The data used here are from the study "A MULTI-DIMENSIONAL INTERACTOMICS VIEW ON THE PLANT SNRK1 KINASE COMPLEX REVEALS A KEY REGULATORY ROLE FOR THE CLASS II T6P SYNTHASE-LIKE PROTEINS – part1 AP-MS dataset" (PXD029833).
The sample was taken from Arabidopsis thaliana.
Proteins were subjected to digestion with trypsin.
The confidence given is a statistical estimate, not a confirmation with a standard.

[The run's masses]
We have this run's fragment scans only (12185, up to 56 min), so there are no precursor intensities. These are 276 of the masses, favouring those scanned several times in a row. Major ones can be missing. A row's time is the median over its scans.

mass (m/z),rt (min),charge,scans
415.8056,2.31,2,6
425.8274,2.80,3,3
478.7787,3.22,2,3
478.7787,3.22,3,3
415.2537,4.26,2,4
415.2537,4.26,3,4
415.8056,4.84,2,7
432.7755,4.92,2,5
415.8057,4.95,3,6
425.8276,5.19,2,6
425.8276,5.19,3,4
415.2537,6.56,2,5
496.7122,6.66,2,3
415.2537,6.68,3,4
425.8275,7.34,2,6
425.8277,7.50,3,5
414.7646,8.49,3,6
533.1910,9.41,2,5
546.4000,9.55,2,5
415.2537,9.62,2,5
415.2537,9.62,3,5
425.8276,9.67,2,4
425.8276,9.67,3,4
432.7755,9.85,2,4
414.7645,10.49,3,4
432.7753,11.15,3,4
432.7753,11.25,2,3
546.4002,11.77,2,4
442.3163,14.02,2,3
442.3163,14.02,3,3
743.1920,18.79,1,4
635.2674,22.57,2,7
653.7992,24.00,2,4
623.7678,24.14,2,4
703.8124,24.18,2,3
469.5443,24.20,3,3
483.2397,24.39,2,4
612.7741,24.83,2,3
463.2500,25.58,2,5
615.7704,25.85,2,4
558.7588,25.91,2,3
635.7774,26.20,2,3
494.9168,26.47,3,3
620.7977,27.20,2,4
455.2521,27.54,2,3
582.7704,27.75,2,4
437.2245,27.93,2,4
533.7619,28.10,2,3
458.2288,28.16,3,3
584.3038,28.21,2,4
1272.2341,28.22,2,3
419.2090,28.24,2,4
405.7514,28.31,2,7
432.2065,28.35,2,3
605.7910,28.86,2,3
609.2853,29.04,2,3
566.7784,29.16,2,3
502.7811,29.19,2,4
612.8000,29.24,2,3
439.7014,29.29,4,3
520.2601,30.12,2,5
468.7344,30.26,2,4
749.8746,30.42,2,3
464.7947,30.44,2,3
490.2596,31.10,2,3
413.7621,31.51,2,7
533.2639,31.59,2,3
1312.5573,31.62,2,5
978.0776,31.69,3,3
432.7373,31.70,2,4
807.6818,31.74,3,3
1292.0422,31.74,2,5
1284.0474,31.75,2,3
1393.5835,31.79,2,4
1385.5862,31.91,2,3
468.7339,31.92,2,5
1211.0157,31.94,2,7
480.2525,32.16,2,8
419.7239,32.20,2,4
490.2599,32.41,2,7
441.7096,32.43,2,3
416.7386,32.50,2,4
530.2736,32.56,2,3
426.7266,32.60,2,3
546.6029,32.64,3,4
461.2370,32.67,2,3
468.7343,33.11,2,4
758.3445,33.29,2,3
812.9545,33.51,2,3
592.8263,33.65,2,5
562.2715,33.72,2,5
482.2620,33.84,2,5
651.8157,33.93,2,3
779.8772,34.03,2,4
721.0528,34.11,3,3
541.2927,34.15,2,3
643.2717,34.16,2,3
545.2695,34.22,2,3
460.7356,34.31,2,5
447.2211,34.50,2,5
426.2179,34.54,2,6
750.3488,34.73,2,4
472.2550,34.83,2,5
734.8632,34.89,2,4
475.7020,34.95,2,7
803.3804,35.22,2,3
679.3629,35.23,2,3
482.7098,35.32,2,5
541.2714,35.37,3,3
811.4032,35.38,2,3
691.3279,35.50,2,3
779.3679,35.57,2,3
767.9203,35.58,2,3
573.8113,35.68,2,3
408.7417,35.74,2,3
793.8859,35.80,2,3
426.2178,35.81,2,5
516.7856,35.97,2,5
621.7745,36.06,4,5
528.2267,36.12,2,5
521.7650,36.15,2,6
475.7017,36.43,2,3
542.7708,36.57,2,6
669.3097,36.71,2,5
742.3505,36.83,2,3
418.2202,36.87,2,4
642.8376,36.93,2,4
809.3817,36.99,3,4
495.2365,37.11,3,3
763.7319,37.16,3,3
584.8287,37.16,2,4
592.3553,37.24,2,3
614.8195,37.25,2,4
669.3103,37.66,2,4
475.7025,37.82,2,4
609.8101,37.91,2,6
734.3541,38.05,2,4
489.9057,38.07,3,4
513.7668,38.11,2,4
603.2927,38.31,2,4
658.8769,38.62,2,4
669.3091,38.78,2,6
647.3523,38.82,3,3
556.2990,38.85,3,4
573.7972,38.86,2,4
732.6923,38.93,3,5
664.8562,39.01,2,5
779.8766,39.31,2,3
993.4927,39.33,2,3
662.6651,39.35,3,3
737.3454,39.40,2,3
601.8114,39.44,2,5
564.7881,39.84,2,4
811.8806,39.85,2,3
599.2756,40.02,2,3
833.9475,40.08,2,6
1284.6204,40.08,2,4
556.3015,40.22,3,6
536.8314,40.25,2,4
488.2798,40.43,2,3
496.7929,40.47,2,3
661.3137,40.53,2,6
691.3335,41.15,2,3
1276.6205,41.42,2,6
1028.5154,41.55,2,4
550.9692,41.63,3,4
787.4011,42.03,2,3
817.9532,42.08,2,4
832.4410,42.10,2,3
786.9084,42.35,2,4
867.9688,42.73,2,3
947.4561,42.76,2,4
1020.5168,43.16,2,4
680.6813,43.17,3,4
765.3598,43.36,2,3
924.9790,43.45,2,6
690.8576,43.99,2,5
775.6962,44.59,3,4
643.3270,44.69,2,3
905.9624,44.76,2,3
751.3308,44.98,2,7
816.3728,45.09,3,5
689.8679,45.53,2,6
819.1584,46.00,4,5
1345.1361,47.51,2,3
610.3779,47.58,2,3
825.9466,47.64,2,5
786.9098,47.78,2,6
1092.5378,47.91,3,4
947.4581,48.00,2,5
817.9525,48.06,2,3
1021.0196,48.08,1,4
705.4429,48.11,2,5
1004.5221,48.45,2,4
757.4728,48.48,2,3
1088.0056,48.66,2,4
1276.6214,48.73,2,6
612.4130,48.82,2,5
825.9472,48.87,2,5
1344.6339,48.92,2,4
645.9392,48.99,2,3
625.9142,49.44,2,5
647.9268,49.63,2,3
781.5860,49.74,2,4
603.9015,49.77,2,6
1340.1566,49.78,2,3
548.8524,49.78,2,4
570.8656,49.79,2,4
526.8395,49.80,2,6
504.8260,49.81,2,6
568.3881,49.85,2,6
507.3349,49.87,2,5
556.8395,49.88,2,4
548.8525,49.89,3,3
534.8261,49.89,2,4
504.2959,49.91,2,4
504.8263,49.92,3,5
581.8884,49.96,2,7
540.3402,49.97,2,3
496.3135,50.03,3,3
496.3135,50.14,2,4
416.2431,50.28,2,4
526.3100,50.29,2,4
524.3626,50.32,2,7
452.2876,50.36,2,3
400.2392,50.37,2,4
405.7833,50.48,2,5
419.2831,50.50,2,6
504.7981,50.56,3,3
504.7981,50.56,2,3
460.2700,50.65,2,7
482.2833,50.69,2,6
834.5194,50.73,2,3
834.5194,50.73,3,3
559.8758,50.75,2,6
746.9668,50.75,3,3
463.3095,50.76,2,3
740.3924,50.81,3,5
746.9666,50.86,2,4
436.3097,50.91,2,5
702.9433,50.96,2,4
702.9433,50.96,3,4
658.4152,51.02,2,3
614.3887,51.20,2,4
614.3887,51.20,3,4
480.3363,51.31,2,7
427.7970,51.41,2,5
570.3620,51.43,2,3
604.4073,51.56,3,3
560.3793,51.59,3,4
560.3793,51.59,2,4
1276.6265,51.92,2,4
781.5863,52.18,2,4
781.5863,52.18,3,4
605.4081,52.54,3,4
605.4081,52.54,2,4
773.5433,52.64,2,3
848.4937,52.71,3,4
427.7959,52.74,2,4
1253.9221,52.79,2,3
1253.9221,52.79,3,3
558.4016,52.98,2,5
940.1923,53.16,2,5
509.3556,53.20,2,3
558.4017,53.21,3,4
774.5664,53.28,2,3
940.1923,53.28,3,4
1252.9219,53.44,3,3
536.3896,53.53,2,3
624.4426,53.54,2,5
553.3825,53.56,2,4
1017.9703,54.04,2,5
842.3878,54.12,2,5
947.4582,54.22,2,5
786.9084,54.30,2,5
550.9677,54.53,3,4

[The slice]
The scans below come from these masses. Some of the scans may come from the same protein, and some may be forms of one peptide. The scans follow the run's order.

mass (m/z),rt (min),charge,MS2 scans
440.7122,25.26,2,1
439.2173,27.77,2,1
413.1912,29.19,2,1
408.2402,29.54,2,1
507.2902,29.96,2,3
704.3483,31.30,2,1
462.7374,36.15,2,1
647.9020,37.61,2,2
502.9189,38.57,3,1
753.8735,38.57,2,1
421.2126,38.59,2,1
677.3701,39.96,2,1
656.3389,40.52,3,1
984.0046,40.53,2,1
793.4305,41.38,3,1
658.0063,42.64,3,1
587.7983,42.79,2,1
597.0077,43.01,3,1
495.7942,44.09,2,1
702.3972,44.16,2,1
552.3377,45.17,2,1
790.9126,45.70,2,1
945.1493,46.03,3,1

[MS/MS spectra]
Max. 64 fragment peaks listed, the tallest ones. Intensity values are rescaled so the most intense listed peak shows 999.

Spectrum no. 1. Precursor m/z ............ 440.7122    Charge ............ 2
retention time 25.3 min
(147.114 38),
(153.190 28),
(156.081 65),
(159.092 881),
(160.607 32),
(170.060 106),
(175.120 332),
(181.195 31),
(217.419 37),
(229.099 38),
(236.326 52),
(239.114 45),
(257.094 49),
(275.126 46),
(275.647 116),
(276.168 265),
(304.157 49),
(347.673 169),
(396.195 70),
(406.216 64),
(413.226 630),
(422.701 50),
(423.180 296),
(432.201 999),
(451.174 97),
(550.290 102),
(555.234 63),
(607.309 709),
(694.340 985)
Proposed peptide: WSGHHTR [high]
Peaks accounted for: 159.092 [imm(W)]; 175.120 [y1]; 239.114 [int. HT]; 275.126 [int. HH]; 275.647 [y4^2]; 276.168 [y2]; 304.157 [y5^2]; 347.673 [y6^2]; 396.195 [y3-NH3]; 413.226 [y3]; 432.201 [precursor-NH3^2]; 550.290 [y4]; 607.309 [y5]; 694.340 [y6]

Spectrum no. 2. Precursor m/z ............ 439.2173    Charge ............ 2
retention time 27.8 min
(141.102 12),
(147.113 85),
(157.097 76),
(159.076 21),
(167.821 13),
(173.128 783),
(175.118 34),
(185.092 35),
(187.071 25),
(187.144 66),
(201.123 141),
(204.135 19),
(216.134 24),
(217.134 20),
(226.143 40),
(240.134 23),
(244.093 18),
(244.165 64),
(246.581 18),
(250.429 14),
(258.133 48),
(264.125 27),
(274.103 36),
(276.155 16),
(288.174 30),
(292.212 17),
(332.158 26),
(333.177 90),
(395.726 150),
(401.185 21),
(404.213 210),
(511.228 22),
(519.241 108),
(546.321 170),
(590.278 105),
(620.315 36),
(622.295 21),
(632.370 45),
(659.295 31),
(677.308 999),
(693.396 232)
Proposed peptide: SLSADAGEK [high]
Peaks accounted for: 147.113 [y1]; 159.076 [int. SA]; 173.128 [a2]; 187.071 [int. AD]; 201.123 [b2]; 244.093 [int. DAG]; 274.103 [int. SAD]; 276.155 [y2]; 333.177 [y3]; 404.213 [y4]; 519.241 [y5]; 590.278 [y6]; 659.295 [y7-H2O]; 677.308 [y7]

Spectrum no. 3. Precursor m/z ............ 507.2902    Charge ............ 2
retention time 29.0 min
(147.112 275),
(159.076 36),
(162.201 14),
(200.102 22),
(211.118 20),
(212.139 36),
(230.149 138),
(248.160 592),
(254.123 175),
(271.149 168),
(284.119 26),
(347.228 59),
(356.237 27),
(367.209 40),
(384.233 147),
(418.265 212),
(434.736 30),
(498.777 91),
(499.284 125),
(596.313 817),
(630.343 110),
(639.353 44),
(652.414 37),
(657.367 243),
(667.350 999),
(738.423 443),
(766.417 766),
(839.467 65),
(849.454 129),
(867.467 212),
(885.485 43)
Proposed peptide: NRIPN(+0.98)AVTK [high]
Peaks accounted for: 147.112 [y1]; 230.149 [y2-H2O]; 248.160 [y2]; 254.123 [b2-NH3]; 271.149 [b2]; 347.228 [y3]; 356.237 [a3]; 367.209 [b3-NH3]; 384.233 [b3]; 418.265 [y4]; 498.777 [precursor-NH3^2]; 596.313 [b5]; 630.343 [y6]; 639.353 [a6]; 667.350 [b6]; 738.423 [a7]; 766.417 [b7]; 839.467 [a8]; 849.454 [b8-H2O]; 867.467 [b8]

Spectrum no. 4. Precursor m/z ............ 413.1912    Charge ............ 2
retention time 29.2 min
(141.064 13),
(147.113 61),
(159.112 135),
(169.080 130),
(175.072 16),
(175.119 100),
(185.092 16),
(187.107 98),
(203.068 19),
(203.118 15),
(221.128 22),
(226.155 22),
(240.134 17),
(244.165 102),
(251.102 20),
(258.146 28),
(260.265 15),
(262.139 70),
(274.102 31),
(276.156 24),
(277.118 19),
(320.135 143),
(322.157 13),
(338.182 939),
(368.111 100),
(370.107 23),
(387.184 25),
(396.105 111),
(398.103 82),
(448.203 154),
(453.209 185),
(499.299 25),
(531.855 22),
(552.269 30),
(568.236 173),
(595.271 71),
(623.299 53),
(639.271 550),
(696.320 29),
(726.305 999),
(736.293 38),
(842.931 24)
Proposed peptide: VSADDYR [high]
Peaks accounted for: 159.112 [a2]; 175.119 [y1]; 187.107 [b2]; 240.134 [b3-H2O]; 258.146 [b3]; 274.102 [int. SAD]; 338.182 [y2]; 453.209 [y3]; 568.236 [y4]; 639.271 [y5]; 726.305 [y6]

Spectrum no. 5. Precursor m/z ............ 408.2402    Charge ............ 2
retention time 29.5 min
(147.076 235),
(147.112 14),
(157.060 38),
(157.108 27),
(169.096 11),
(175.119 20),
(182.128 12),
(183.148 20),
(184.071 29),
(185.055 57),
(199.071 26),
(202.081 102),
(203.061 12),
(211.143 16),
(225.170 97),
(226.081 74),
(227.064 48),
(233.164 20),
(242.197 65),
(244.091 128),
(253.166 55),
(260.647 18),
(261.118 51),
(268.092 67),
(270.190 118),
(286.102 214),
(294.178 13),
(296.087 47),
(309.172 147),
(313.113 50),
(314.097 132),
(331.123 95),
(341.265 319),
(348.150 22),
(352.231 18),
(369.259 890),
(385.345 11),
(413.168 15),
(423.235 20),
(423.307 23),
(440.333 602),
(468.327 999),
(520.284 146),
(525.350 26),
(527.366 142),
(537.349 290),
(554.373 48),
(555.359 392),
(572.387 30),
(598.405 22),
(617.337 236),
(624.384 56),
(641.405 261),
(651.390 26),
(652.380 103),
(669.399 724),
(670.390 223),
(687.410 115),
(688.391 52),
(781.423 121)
Proposed peptide: RIVVSNQ [high]
Peaks accounted for: 147.076 [y1]; 184.071 [int. SN-H2O]; 202.081 [int. SN]; 242.197 [a2]; 244.091 [y2-NH3]; 253.166 [b2-NH3]; 261.118 [y2]; 270.190 [b2]; 331.123 [y3-NH3]; 341.265 [a3]; 348.150 [y3]; 352.231 [b3-NH3]; 369.259 [b3]; 440.333 [a4]; 468.327 [b4]; 527.366 [a5]; 537.349 [b5-H2O]; 555.359 [b5]; 641.405 [a6]; 651.390 [b6-H2O]; 652.380 [b6-NH3]; 669.399 [b6]

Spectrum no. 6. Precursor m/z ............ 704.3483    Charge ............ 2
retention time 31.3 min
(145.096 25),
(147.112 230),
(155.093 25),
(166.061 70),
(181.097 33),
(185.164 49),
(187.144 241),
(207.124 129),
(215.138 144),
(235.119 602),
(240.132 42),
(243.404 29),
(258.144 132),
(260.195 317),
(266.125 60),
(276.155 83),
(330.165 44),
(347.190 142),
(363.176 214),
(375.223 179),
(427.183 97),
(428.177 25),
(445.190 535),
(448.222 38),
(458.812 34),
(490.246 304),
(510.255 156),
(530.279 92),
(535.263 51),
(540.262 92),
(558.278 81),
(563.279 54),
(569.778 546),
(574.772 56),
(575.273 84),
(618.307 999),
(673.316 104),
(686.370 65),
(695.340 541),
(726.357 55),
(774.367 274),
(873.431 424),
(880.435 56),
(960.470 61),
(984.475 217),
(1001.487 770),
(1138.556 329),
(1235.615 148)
Proposed peptide: ATPHQVTYYAEK [high]
Peaks accounted for: 145.096 [a2]; 147.112 [y1]; 207.124 [int. PH-CO]; 235.119 [int. PH]; 258.144 [y2-H2O]; 266.125 [int. HQ]; 276.155 [y2]; 330.165 [y3-NH3]; 347.190 [y3]; 363.176 [int. PHQ]; 428.177 [int. TYY]; 510.255 [y4]; 535.263 [b5]; 569.778 [y9^2]; 618.307 [y10^2]; 673.316 [y5]; 695.340 [precursor-H2O^2]; 726.357 [int. PHQVTY]; 774.367 [y6]; 873.431 [y7]; 880.435 [b8-H2O]; 984.475 [y8-NH3]; 1001.487 [y8]; 1138.556 [y9]; 1235.615 [y10]

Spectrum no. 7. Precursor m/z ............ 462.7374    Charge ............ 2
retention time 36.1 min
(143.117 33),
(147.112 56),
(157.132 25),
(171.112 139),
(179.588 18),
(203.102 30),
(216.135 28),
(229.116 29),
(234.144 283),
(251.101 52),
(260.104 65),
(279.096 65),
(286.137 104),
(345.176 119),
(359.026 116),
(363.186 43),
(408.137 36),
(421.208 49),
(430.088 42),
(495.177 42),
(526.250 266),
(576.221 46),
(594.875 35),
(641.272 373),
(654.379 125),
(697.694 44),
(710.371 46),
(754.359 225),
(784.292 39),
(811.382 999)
Proposed peptide: LGLDYESK [high]
Peaks accounted for: 143.117 [a2]; 147.112 [y1]; 171.112 [b2]; 216.135 [y2-H2O]; 229.116 [int. LD]; 234.144 [y2]; 251.101 [int. DY-CO]; 279.096 [int. DY]; 286.137 [int. GLD]; 345.176 [y3-H2O]; 363.186 [y3]; 408.137 [int. DYE]; 526.250 [y4]; 641.272 [y5]; 754.359 [y6]; 811.382 [y7]

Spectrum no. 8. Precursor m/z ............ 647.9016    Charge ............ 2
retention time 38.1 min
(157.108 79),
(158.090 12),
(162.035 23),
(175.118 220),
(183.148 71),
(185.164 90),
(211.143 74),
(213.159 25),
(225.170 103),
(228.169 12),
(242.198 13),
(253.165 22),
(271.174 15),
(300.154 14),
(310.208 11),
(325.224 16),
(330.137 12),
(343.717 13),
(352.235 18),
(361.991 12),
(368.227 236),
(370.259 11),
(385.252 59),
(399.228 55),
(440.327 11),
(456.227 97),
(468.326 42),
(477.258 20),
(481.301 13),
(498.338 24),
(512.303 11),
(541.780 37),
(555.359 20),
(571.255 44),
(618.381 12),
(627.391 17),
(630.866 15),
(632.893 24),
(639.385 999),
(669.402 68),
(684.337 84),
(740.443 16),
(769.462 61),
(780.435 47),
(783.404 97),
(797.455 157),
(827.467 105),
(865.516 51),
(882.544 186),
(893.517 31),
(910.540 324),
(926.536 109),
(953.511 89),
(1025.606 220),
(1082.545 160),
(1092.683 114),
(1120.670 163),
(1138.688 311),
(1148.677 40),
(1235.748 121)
Against scan 5, the neutral mass is about 479.32 Da heavier. The peaks in common include that scan's b4, b5 and b6. Moved by the same mass: scan 5's y2 to 740.443 (y6 here), y3 to 827.467 (y7 here).
Proposed peptide: RIVVSNQLPLR [high]
Peaks accounted for: 157.108 [y1-H2O]; 158.090 [y1-NH3]; 175.118 [y1]; 183.148 [int. LP-CO]; 185.164 [int. IV-CO]; 211.143 [int. LP]; 213.159 [int. IV]; 242.198 [a2]; 253.165 [b2-NH3]; 271.174 [y2-NH3]; 330.137 [int. SNQ]; 352.235 [b3-NH3]; 368.227 [y3-NH3]; 385.252 [y3]; 399.228 [b7^2]; 468.326 [b4]; 498.338 [y4]; 555.359 [b5]; 639.385 [precursor-NH3^2]; 669.402 [b6]; 740.443 [y6]; 769.462 [a7]; 780.435 [b7-NH3]; 797.455 [b7]; 827.467 [y7]; 882.544 [a8]; 893.517 [b8-NH3]; 910.540 [b8]; 926.536 [y8]; 1025.606 [y9]; 1092.683 [a10]; 1120.670 [b10]; 1138.688 [y10]

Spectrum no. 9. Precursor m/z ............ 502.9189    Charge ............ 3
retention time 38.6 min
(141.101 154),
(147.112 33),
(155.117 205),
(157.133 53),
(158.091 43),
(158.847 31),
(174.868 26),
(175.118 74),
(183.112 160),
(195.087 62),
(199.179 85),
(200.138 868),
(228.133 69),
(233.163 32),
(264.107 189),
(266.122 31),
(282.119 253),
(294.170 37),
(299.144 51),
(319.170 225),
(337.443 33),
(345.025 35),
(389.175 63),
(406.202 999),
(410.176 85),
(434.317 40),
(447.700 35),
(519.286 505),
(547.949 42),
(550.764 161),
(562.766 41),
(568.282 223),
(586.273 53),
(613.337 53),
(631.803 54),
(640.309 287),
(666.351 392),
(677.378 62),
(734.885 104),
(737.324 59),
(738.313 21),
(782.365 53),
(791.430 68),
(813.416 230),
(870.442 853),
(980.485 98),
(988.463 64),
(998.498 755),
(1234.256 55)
Proposed peptide: NISGHQGFFLSGSR [high]
Peaks accounted for: 158.091 [y1-NH3]; 175.118 [y1]; 195.087 [int. GH]; 200.138 [a2]; 228.133 [b2]; 264.107 [int. SGH-H2O]; 266.122 [int. HQ]; 282.119 [int. SGH]; 319.170 [y3]; 389.175 [y4-NH3]; 406.202 [y4]; 410.176 [int. SGHQ]; 519.286 [y5]; 568.282 [y10^2]; 586.273 [b11-NH3^2]; 640.309 [y12^2]; 666.351 [y6]; 813.416 [y7]; 870.442 [y8]; 980.485 [y9-H2O]; 988.463 [b9]; 998.498 [y9]

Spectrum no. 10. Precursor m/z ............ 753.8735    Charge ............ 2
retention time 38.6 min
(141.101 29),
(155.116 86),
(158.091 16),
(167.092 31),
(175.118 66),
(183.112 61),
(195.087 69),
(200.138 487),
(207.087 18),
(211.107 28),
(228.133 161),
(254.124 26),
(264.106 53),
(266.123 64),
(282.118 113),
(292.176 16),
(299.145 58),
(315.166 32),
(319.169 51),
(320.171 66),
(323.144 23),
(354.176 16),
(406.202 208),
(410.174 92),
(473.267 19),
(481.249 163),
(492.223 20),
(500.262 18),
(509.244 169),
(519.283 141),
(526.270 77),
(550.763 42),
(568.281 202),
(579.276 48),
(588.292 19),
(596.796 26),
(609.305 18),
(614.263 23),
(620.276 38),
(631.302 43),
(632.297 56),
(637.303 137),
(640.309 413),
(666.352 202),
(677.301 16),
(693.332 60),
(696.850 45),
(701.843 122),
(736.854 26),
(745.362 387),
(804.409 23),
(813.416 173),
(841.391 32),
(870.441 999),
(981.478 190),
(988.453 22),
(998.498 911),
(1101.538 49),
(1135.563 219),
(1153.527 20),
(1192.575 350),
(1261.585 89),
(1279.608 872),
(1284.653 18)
The same neutral mass as scan 9, in a different charge state and at about the same time. Recurring here: scan 9's y4, y5, y6, y7, y8, y9, y10^2 and y12^2.
Proposed peptide: NISGHQGFFLSGSR [high]
Peaks accounted for: 158.091 [y1-NH3]; 167.092 [int. GH-CO]; 175.118 [y1]; 195.087 [int. GH]; 200.138 [a2]; 211.107 [b2-NH3]; 228.133 [b2]; 264.106 [int. SGH-H2O]; 266.123 [int. HQ]; 282.118 [int. SGH]; 315.166 [b3]; 319.169 [y3]; 323.144 [int. GHQ]; 354.176 [b4-H2O]; 406.202 [y4]; 410.174 [int. SGHQ]; 481.249 [a5]; 492.223 [b5-NH3]; 509.244 [b5]; 519.283 [y5]; 568.281 [y10^2]; 596.796 [y11^2]; 609.305 [a6]; 620.276 [b6-NH3]; 631.302 [y12-H2O^2]; 637.303 [b6]; 640.309 [y12^2]; 666.352 [y6]; 677.301 [b7-NH3]; 696.850 [y13^2]; 745.362 [precursor-NH3^2]; 813.416 [y7]; 841.391 [b8]; 870.441 [y8]; 981.478 [y9-NH3]; 988.453 [b9]; 998.498 [y9]; 1101.538 [b10]; 1135.563 [y10]; 1192.575 [y11]; 1261.585 [y12-H2O]; 1279.608 [y12]

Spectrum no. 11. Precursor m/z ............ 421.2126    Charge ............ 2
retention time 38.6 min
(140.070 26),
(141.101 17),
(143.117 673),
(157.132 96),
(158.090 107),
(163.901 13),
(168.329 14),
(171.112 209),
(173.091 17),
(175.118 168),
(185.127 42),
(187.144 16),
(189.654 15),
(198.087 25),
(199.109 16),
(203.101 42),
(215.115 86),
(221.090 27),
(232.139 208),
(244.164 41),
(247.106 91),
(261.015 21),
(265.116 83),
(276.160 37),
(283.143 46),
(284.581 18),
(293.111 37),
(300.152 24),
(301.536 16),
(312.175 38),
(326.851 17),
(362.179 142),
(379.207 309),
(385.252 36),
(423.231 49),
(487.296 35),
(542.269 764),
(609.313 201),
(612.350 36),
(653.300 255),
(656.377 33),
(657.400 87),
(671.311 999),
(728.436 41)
Proposed peptide: GLEYFGR [high]
Peaks accounted for: 143.117 [a2]; 158.090 [y1-NH3]; 171.112 [b2]; 175.118 [y1]; 215.115 [y2-NH3]; 232.139 [y2]; 265.116 [int. EY-CO]; 293.111 [int. EY]; 300.152 [b3]; 362.179 [y3-NH3]; 379.207 [y3]; 542.269 [y4]; 653.300 [y5-H2O]; 671.311 [y5]

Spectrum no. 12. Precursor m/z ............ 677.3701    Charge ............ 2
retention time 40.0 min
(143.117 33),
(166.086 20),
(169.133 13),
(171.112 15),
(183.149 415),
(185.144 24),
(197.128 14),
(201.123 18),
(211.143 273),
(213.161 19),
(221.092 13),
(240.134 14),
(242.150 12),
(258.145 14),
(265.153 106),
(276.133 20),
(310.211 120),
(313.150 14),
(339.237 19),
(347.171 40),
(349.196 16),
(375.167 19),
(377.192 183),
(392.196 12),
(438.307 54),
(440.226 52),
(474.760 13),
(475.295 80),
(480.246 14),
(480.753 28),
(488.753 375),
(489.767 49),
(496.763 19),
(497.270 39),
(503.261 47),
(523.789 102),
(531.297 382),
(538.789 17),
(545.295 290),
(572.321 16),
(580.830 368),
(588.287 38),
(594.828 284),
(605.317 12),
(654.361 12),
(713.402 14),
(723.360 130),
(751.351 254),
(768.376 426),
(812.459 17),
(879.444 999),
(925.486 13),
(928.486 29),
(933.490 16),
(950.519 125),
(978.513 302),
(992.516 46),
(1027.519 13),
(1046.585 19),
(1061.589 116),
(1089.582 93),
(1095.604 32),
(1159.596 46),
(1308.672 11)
Proposed peptide: YGRPGGYKPIVF [high]
Peaks accounted for: 166.086 [y1]; 183.149 [int. PI-CO]; 211.143 [int. PI]; 213.161 [int. IV]; 221.092 [b2]; 265.153 [y2]; 310.211 [int. PIV]; 339.237 [int. KPI]; 349.196 [a3]; 375.167 [int. PGGY]; 377.192 [b3]; 438.307 [int. KPIV]; 440.226 [b8^2]; 475.295 [y4]; 488.753 [b9^2]; 503.261 [int. PGGYK]; 545.295 [b10^2]; 588.287 [b6]; 594.828 [b11^2]; 723.360 [a7]; 751.351 [b7]; 879.444 [b8]; 1061.589 [a10]; 1089.582 [b10]

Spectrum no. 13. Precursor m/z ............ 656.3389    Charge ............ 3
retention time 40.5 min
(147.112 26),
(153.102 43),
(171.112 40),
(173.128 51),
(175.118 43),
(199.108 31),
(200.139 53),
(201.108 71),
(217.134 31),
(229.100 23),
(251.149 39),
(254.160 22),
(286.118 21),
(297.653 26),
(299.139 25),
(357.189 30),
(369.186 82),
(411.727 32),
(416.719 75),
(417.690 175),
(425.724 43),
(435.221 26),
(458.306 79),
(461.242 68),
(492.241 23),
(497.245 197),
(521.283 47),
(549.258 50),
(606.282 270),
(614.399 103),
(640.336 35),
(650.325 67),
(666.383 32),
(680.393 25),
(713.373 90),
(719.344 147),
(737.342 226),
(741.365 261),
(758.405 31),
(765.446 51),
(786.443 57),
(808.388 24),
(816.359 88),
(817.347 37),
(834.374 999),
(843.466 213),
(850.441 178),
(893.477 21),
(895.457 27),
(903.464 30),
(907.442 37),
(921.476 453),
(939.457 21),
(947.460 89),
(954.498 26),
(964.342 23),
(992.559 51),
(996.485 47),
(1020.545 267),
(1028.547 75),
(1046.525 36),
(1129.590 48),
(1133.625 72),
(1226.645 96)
Proposed peptide: LHGNVESIAVLPMGGGNSSK [high]
Peaks accounted for: 147.112 [y1]; 171.112 [int. AV]; 229.100 [int. PM]; 251.149 [b2]; 369.186 [b7^2]; 416.719 [b8-H2O^2]; 417.690 [y9^2]; 425.724 [b8^2]; 435.221 [y4]; 461.242 [b9^2]; 492.241 [y5]; 521.283 [b5]; 549.258 [y6]; 606.282 [y7]; 650.325 [b6]; 719.344 [b7-H2O]; 816.359 [y9-H2O]; 817.347 [y9-NH3]; 834.374 [y9]; 850.441 [b8]; 893.477 [a9]; 903.464 [b9-H2O]; 921.476 [b9]; 947.460 [y10]; 1020.545 [b10]; 1046.525 [y11]; 1133.625 [b11]

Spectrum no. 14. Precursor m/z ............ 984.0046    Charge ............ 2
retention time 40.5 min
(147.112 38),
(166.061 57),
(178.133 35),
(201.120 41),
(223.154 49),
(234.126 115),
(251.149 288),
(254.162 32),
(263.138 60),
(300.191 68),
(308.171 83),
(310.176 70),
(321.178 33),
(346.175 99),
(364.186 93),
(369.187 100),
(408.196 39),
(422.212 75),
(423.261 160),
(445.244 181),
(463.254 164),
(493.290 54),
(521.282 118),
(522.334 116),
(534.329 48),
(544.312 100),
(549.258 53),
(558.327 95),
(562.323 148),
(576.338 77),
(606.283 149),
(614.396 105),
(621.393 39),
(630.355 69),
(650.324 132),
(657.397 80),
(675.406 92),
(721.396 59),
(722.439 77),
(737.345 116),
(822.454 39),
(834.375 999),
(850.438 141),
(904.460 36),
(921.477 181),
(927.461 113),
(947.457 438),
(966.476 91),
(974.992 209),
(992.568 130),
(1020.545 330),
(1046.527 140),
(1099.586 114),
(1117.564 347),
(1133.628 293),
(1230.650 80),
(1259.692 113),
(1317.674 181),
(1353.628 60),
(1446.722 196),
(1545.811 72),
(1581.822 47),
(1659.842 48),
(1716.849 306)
The same neutral mass as scan 13, in a different charge state and at about the same time. Shared peaks include scan 13's b10, b11, y1, y6, y7, y9, y10 and y11.
Proposed peptide: LHGNVESIAVLPMGGGNSSK [high]
Peaks accounted for: 147.112 [y1]; 223.154 [a2]; 251.149 [b2]; 308.171 [b3]; 321.178 [y3]; 408.196 [int. HGNV]; 422.212 [b4]; 493.290 [a5]; 521.282 [b5]; 549.258 [y6]; 606.283 [y7]; 650.324 [b6]; 834.375 [y9]; 850.438 [b8]; 921.477 [b9]; 927.461 [y19^2]; 947.457 [y10]; 974.992 [precursor-H2O^2]; 1020.545 [b10]; 1046.527 [y11]; 1117.564 [y12]; 1133.628 [b11]; 1230.650 [y13]; 1317.674 [y14]; 1446.722 [y15]; 1659.842 [y17]; 1716.849 [y18]

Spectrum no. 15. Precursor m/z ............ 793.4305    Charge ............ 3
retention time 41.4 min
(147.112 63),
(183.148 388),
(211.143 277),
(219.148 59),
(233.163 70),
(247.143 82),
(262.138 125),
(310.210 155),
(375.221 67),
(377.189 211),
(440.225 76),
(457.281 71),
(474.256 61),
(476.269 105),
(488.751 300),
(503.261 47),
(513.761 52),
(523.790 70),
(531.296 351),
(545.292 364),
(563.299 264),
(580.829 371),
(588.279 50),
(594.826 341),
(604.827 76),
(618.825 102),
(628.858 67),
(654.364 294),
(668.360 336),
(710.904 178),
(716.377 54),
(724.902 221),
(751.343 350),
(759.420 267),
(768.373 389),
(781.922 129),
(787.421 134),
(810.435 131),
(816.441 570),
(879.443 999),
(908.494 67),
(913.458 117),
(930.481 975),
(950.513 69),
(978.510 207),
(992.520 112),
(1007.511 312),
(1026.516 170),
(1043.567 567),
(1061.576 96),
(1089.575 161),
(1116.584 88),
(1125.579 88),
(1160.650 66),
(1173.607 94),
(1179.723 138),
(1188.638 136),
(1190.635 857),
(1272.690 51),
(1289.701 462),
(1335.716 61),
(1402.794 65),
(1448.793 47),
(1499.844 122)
Against scan 12, the neutral mass is about 1024.54 Da heavier. Recurring here: that scan's b6, b7, b8, b8^2, b9^2, b10, b10^2 and b11^2. Shifted by that mass: scan 12's y1 to 1190.635 (y11 here), y2 to 1289.701 (y12 here), y4 to 1499.844 (y14 here).
Proposed peptide: YGRPGGYKPIVFINGPVSTLDK [high]
Peaks accounted for: 147.112 [y1]; 183.148 [int. PI-CO]; 211.143 [int. PI]; 219.148 [int. VF-CO]; 247.143 [int. VF]; 262.138 [y2]; 310.210 [int. PIV]; 375.221 [y3]; 377.189 [b3]; 440.225 [b8^2]; 457.281 [int. PIVF]; 476.269 [y4]; 488.751 [b9^2]; 503.261 [int. PGGYK]; 545.292 [b10^2]; 563.299 [y5]; 588.279 [b6]; 594.826 [b11^2]; 668.360 [b12^2]; 724.902 [b13^2]; 751.343 [b7]; 759.420 [y7]; 781.922 [b14^2]; 787.421 [precursor-H2O^3]; 810.435 [b15^2]; 816.441 [y8]; 879.443 [b8]; 908.494 [b17^2]; 913.458 [y9-NH3]; 930.481 [y9]; 1043.567 [y10]; 1061.576 [a10]; 1089.575 [b10]; 1116.584 [b21^2]; 1160.650 [a11]; 1173.607 [y11-NH3]; 1188.638 [b11]; 1190.635 [y11]; 1289.701 [y12]; 1335.716 [b12]; 1402.794 [y13]; 1448.793 [b13]; 1499.844 [y14]

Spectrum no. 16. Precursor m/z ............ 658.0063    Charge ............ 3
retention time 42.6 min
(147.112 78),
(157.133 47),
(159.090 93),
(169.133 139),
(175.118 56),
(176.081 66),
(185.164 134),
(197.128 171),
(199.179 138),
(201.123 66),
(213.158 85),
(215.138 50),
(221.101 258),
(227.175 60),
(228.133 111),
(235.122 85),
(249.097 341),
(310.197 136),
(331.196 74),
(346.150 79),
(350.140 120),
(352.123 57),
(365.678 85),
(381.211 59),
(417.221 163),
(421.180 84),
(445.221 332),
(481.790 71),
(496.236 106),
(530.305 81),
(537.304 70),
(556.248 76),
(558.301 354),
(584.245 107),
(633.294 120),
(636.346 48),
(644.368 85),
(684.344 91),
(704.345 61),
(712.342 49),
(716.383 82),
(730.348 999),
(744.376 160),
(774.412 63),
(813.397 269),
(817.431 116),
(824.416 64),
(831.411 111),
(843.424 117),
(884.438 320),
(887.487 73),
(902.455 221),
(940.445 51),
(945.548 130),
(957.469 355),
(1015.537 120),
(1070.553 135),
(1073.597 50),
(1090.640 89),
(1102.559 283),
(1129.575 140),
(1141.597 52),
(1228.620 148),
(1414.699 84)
Proposed peptide: (-17.03)-QHPVIWSAINLPHDAYK [high]
Peaks accounted for: 147.112 [y1]; 159.090 [imm(W)]; 169.133 [int. PV-CO]; 185.164 [int. VI-CO]; 197.128 [int. PV]; 213.158 [int. VI]; 221.101 [a2]; 228.133 [int. IN]; 249.097 [b2]; 346.150 [b3]; 365.678 [y6^2]; 381.211 [y3]; 417.221 [a4]; 421.180 [int. PHDA]; 445.221 [b4]; 496.236 [y4]; 530.305 [a5]; 558.301 [b5]; 584.245 [int. PHDAY]; 633.294 [y5]; 712.342 [y6-H2O]; 716.383 [a6]; 730.348 [y6]; 744.376 [b6]; 813.397 [b7-H2O]; 831.411 [b7]; 843.424 [y7]; 884.438 [b8-H2O]; 902.455 [b8]; 940.445 [y8-NH3]; 957.469 [y8]; 1015.537 [b9]; 1070.553 [y9]; 1129.575 [b10]; 1141.597 [y10]; 1228.620 [y11]; 1414.699 [y12]

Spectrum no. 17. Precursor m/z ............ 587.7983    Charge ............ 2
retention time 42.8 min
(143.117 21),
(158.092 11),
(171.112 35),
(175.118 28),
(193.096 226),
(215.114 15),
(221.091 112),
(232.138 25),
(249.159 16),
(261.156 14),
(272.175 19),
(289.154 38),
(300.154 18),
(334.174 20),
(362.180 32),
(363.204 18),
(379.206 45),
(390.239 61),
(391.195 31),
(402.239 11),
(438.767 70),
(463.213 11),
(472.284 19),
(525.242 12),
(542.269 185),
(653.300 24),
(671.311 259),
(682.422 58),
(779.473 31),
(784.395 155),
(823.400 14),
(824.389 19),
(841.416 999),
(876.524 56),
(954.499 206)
Relative to scan 11, this peptide measures about 333.17 Da heavier. The peaks in common include scan 11's y1, y2, y3, y4 and y5.
Proposed peptide: GYIGLEYFGR [high]
Peaks accounted for: 143.117 [int. IG-CO]; 158.092 [y1-NH3]; 171.112 [int. IG]; 175.118 [y1]; 193.096 [a2]; 215.114 [y2-NH3]; 221.091 [b2]; 232.138 [y2]; 300.154 [int. GLE]; 334.174 [b3]; 362.180 [y3-NH3]; 379.206 [y3]; 391.195 [b4]; 463.213 [int. GLEY]; 525.242 [y4-NH3]; 542.269 [y4]; 653.300 [y5-H2O]; 671.311 [y5]; 784.395 [y6]; 823.400 [y7-H2O]; 824.389 [y7-NH3]; 841.416 [y7]; 954.499 [y8]
Probably mixed in: WIPPPLPVTR [z=2] - 472.284 [y4]; 682.422 [y6]; 779.473 [y7]; 876.524 [y8]

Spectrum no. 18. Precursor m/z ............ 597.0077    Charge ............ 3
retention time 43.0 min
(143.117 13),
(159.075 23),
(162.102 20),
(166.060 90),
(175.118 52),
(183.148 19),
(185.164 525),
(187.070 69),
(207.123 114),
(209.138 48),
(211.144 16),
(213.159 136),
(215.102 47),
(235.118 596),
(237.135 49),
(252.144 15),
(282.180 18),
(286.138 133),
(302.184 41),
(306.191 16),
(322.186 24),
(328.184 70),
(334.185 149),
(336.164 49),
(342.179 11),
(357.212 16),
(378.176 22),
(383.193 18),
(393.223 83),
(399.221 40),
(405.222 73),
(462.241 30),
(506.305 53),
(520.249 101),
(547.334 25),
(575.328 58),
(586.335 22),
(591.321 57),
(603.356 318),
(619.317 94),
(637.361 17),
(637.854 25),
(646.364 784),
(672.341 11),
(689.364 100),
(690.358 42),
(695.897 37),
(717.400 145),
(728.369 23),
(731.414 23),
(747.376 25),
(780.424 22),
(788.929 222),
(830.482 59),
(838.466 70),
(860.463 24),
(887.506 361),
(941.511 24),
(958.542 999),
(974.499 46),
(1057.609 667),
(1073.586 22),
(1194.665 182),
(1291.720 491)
Proposed peptide: LVDAVPHVAGLNPLAFR [high]
Peaks accounted for: 159.075 [int. DA-CO]; 175.118 [y1]; 183.148 [int. PL-CO]; 185.164 [a2]; 187.070 [int. DA]; 207.123 [int. PH-CO]; 209.138 [int. HV-CO]; 211.144 [int. PL]; 213.159 [b2]; 215.102 [int. VD]; 235.118 [int. PH]; 237.135 [int. HV]; 282.180 [int. PLA]; 286.138 [int. VDA]; 302.184 [y5^2]; 322.186 [y2]; 328.184 [b3]; 334.185 [int. VPH]; 383.193 [int. DAVP]; 393.223 [y3]; 399.221 [b4]; 405.222 [int. AVPH]; 462.241 [int. PHVAG]; 506.305 [y4]; 575.328 [int. PHVAGL]; 586.335 [y5-NH3]; 603.356 [y5]; 637.854 [y12-NH3^2]; 646.364 [y12^2]; 695.897 [y13^2]; 717.400 [y6]; 731.414 [y14^2]; 780.424 [y15-NH3^2]; 788.929 [y15^2]; 830.482 [y7]; 838.466 [y16^2]; 887.506 [y8]; 941.511 [b10-H2O]; 958.542 [y9]; 1057.609 [y10]; 1194.665 [y11]; 1291.720 [y12]

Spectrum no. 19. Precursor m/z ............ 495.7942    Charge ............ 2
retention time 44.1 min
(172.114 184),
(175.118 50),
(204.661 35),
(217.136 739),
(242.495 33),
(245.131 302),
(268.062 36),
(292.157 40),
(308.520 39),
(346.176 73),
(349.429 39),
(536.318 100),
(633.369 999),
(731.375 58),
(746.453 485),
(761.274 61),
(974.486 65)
Proposed peptide: MILPTFLR [high]
Peaks accounted for: 175.118 [y1]; 217.136 [a2]; 245.131 [b2]; 346.176 [int. PTF]; 536.318 [y4]; 633.369 [y5]; 746.453 [y6]

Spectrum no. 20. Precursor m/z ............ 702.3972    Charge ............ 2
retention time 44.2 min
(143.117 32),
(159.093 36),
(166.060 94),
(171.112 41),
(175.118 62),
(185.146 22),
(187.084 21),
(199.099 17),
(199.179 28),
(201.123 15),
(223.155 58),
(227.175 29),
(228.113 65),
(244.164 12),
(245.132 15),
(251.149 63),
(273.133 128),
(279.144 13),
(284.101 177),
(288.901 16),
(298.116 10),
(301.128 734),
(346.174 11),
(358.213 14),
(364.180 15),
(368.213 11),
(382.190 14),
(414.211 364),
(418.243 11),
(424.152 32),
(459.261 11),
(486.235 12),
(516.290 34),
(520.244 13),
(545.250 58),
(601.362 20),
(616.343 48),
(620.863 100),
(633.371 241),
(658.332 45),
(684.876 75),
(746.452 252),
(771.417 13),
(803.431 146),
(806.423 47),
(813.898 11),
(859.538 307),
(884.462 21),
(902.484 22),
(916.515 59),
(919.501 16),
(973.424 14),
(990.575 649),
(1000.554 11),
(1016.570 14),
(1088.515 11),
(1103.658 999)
Relative to scan 19, the neutral mass is about 413.21 Da heavier. The peaks in common include that scan's y1, y5 and y6. Moved by the same mass: scan 19's b2 to 658.332 (b5 here).
Proposed peptide: YHLMILPTFLR [high]
Peaks accounted for: 175.118 [y1]; 199.179 [int. IL-CO]; 223.155 [int. HL-CO]; 227.175 [int. IL]; 245.132 [int. LM]; 251.149 [int. HL]; 273.133 [a2]; 301.128 [b2]; 346.174 [int. PTF]; 358.213 [int. LMI]; 382.190 [int. HLM]; 414.211 [b3]; 418.243 [y3-NH3]; 545.250 [b4]; 616.343 [y5-NH3]; 620.863 [y10^2]; 633.371 [y5]; 658.332 [b5]; 746.452 [y6]; 771.417 [b6]; 859.538 [y7]; 990.575 [y8]; 1103.658 [y9]

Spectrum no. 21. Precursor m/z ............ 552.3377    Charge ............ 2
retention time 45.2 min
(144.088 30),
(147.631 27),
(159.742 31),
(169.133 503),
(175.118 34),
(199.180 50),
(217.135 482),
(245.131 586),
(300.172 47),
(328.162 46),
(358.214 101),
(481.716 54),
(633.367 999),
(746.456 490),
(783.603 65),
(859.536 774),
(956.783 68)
Relative to scan 19, the neutral mass is about 113.09 Da heavier. The peaks in common include scan 19's y1, y5 and y6. Moved by the same mass: that scan's b2 to 358.214 (b3 here).
Proposed peptide: LMILPTFLR [high]
Peaks accounted for: 175.118 [y1]; 217.135 [a2]; 245.131 [b2]; 358.214 [b3]; 633.367 [y5]; 746.456 [y6]; 859.536 [y7]

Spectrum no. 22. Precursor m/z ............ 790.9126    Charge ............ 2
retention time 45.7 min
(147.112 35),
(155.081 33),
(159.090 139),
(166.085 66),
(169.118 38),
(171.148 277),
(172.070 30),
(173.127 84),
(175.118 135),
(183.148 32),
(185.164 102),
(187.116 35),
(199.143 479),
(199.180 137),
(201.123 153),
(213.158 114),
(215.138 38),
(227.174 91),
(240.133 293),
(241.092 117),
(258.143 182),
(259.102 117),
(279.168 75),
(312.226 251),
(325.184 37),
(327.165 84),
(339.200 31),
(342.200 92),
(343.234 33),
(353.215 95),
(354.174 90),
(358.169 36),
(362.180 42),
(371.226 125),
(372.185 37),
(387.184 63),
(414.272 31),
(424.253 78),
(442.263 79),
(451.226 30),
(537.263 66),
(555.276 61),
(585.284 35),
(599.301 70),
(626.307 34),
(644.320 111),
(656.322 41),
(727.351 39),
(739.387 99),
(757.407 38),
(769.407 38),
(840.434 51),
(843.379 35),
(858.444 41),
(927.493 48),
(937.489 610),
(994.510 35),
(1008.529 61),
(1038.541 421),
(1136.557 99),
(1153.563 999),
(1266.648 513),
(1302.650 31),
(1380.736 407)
Proposed peptide: ASVLASDITSVGNSLF [high]
Peaks accounted for: 166.085 [y1]; 240.133 [b3-H2O]; 241.092 [int. GNS-H2O]; 258.143 [b3]; 259.102 [int. GNS]; 279.168 [y2]; 343.234 [a4]; 353.215 [b4-H2O]; 358.169 [int. SVGN]; 371.226 [b4]; 372.185 [int. GNSL]; 387.184 [int. LASD]; 424.253 [b5-H2O]; 442.263 [b5]; 537.263 [y5]; 626.307 [b7-H2O]; 644.320 [b7]; 739.387 [b8-H2O]; 757.407 [b8]; 840.434 [b9-H2O]; 858.444 [b9]; 937.489 [y9]; 1302.650 [b14]

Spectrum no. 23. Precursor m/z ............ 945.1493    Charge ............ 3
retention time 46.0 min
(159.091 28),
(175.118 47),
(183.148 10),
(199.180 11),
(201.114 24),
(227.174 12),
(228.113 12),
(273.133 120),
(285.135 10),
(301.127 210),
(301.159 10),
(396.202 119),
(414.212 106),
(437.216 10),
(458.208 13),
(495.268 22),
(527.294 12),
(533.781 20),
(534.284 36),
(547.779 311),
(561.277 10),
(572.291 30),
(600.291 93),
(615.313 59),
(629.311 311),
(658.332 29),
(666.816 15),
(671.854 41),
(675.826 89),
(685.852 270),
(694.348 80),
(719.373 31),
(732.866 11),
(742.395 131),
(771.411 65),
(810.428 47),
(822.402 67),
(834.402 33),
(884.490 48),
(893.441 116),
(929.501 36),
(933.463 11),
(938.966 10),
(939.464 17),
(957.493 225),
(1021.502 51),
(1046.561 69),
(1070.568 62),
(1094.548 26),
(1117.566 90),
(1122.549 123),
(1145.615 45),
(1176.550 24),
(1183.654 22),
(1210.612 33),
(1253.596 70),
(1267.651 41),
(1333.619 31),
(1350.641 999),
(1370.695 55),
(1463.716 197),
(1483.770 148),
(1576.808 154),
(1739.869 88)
Proposed peptide: HYLWPIFHYLLPMTQAQGSLFDR [high]
Peaks accounted for: 159.091 [imm(W)]; 175.118 [y1]; 199.180 [int. LL-CO]; 227.174 [int. LL]; 273.133 [a2]; 285.135 [int. FH]; 301.127 [b2]; 396.202 [b3-H2O]; 414.212 [b3]; 437.216 [y3]; 458.208 [int. PMTQ]; 495.268 [int. PIFH]; 527.294 [int. HYLL]; 547.779 [b8^2]; 561.277 [int. IFHY]; 572.291 [a4]; 600.291 [b4]; 629.311 [b9^2]; 658.332 [int. PIFHY]; 666.816 [y12-H2O^2]; 675.826 [y12^2]; 685.852 [b10^2]; 694.348 [y6]; 742.395 [b11^2]; 771.411 [int. PIFHYL]; 810.428 [b6]; 822.402 [y7]; 893.441 [y8]; 929.501 [a7]; 938.966 [y16^2]; 939.464 [precursor-NH3^3]; 957.493 [b7]; 1021.502 [y9]; 1094.548 [b8]; 1117.566 [y19^2]; 1122.549 [y10]; 1210.612 [y20^2]; 1253.596 [y11]; 1333.619 [y12-NH3]; 1350.641 [y12]; 1370.695 [b10]; 1463.716 [y13]; 1483.770 [b11]; 1576.808 [y14]; 1739.869 [y15]

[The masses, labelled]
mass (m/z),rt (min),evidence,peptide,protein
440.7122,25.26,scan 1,WSGHHTR,CPSF160
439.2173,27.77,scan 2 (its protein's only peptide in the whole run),SLSADAGEK,MRF2 (rests on one peptide)
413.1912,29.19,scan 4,VSADDYR,TPS11
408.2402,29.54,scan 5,RIVVSNQ,TPS11
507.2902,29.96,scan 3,NRIPN(+0.98)AVTK,TPS11
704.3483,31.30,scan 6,ATPHQVTYYAEK,CPSF160
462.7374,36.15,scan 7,LGLDYESK,TPS11 (or a close relative)
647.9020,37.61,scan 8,RIVVSNQLPLR,TPS11
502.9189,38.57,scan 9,NISGHQGFFLSGSR,CPSF160
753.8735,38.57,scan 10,NISGHQGFFLSGSR,CPSF160
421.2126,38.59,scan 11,GLEYFGR,TPS11
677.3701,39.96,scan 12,YGRPGGYKPIVF,a variant or close relative of TPS11
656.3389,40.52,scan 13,LHGNVESIAVLPMGGGNSSK,CPSF160
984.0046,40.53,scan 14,LHGNVESIAVLPMGGGNSSK,CPSF160
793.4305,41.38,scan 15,YGRPGGYKPIVFINGPVSTLDK,a variant or close relative of TPS11
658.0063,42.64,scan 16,(-17.03)-QHPVIWSAINLPHDAYK,CPSF160
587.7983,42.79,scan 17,GYIGLEYFGR,TPS11
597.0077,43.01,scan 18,LVDAVPHVAGLNPLAFR,CPSF160
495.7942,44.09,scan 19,MILPTFLR,TPS11
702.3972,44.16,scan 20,YHLMILPTFLR,TPS11
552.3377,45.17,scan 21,LMILPTFLR,TPS11
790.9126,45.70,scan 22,ASVLASDITSVGNSLF,CPSF160
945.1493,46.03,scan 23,HYLWPIFHYLLPMTQAQGSLFDR,TPS11

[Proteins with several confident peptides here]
- Scans 1, 6, 9, 10, 13, 14, 16, 18 and 22: 7 peptides of Cleavage and polyadenylation specificity factor subunit 1 (CPSF160, Q9FGR0). These scans cover residues 112-131, 297-313, 411-426, 853-859, 939-952, 1022-1033 and 1365-1381 of its 1442 residues.
- Scans 3, 4, 5, 7, 8, 11, 12, 15, 17, 19, 20, 21 and 23: 13 peptides of Probable alpha,alpha-trehalose-phosphate synthase [UDP-forming] 11 (TPS11, Q9ZV48) or of its close relatives.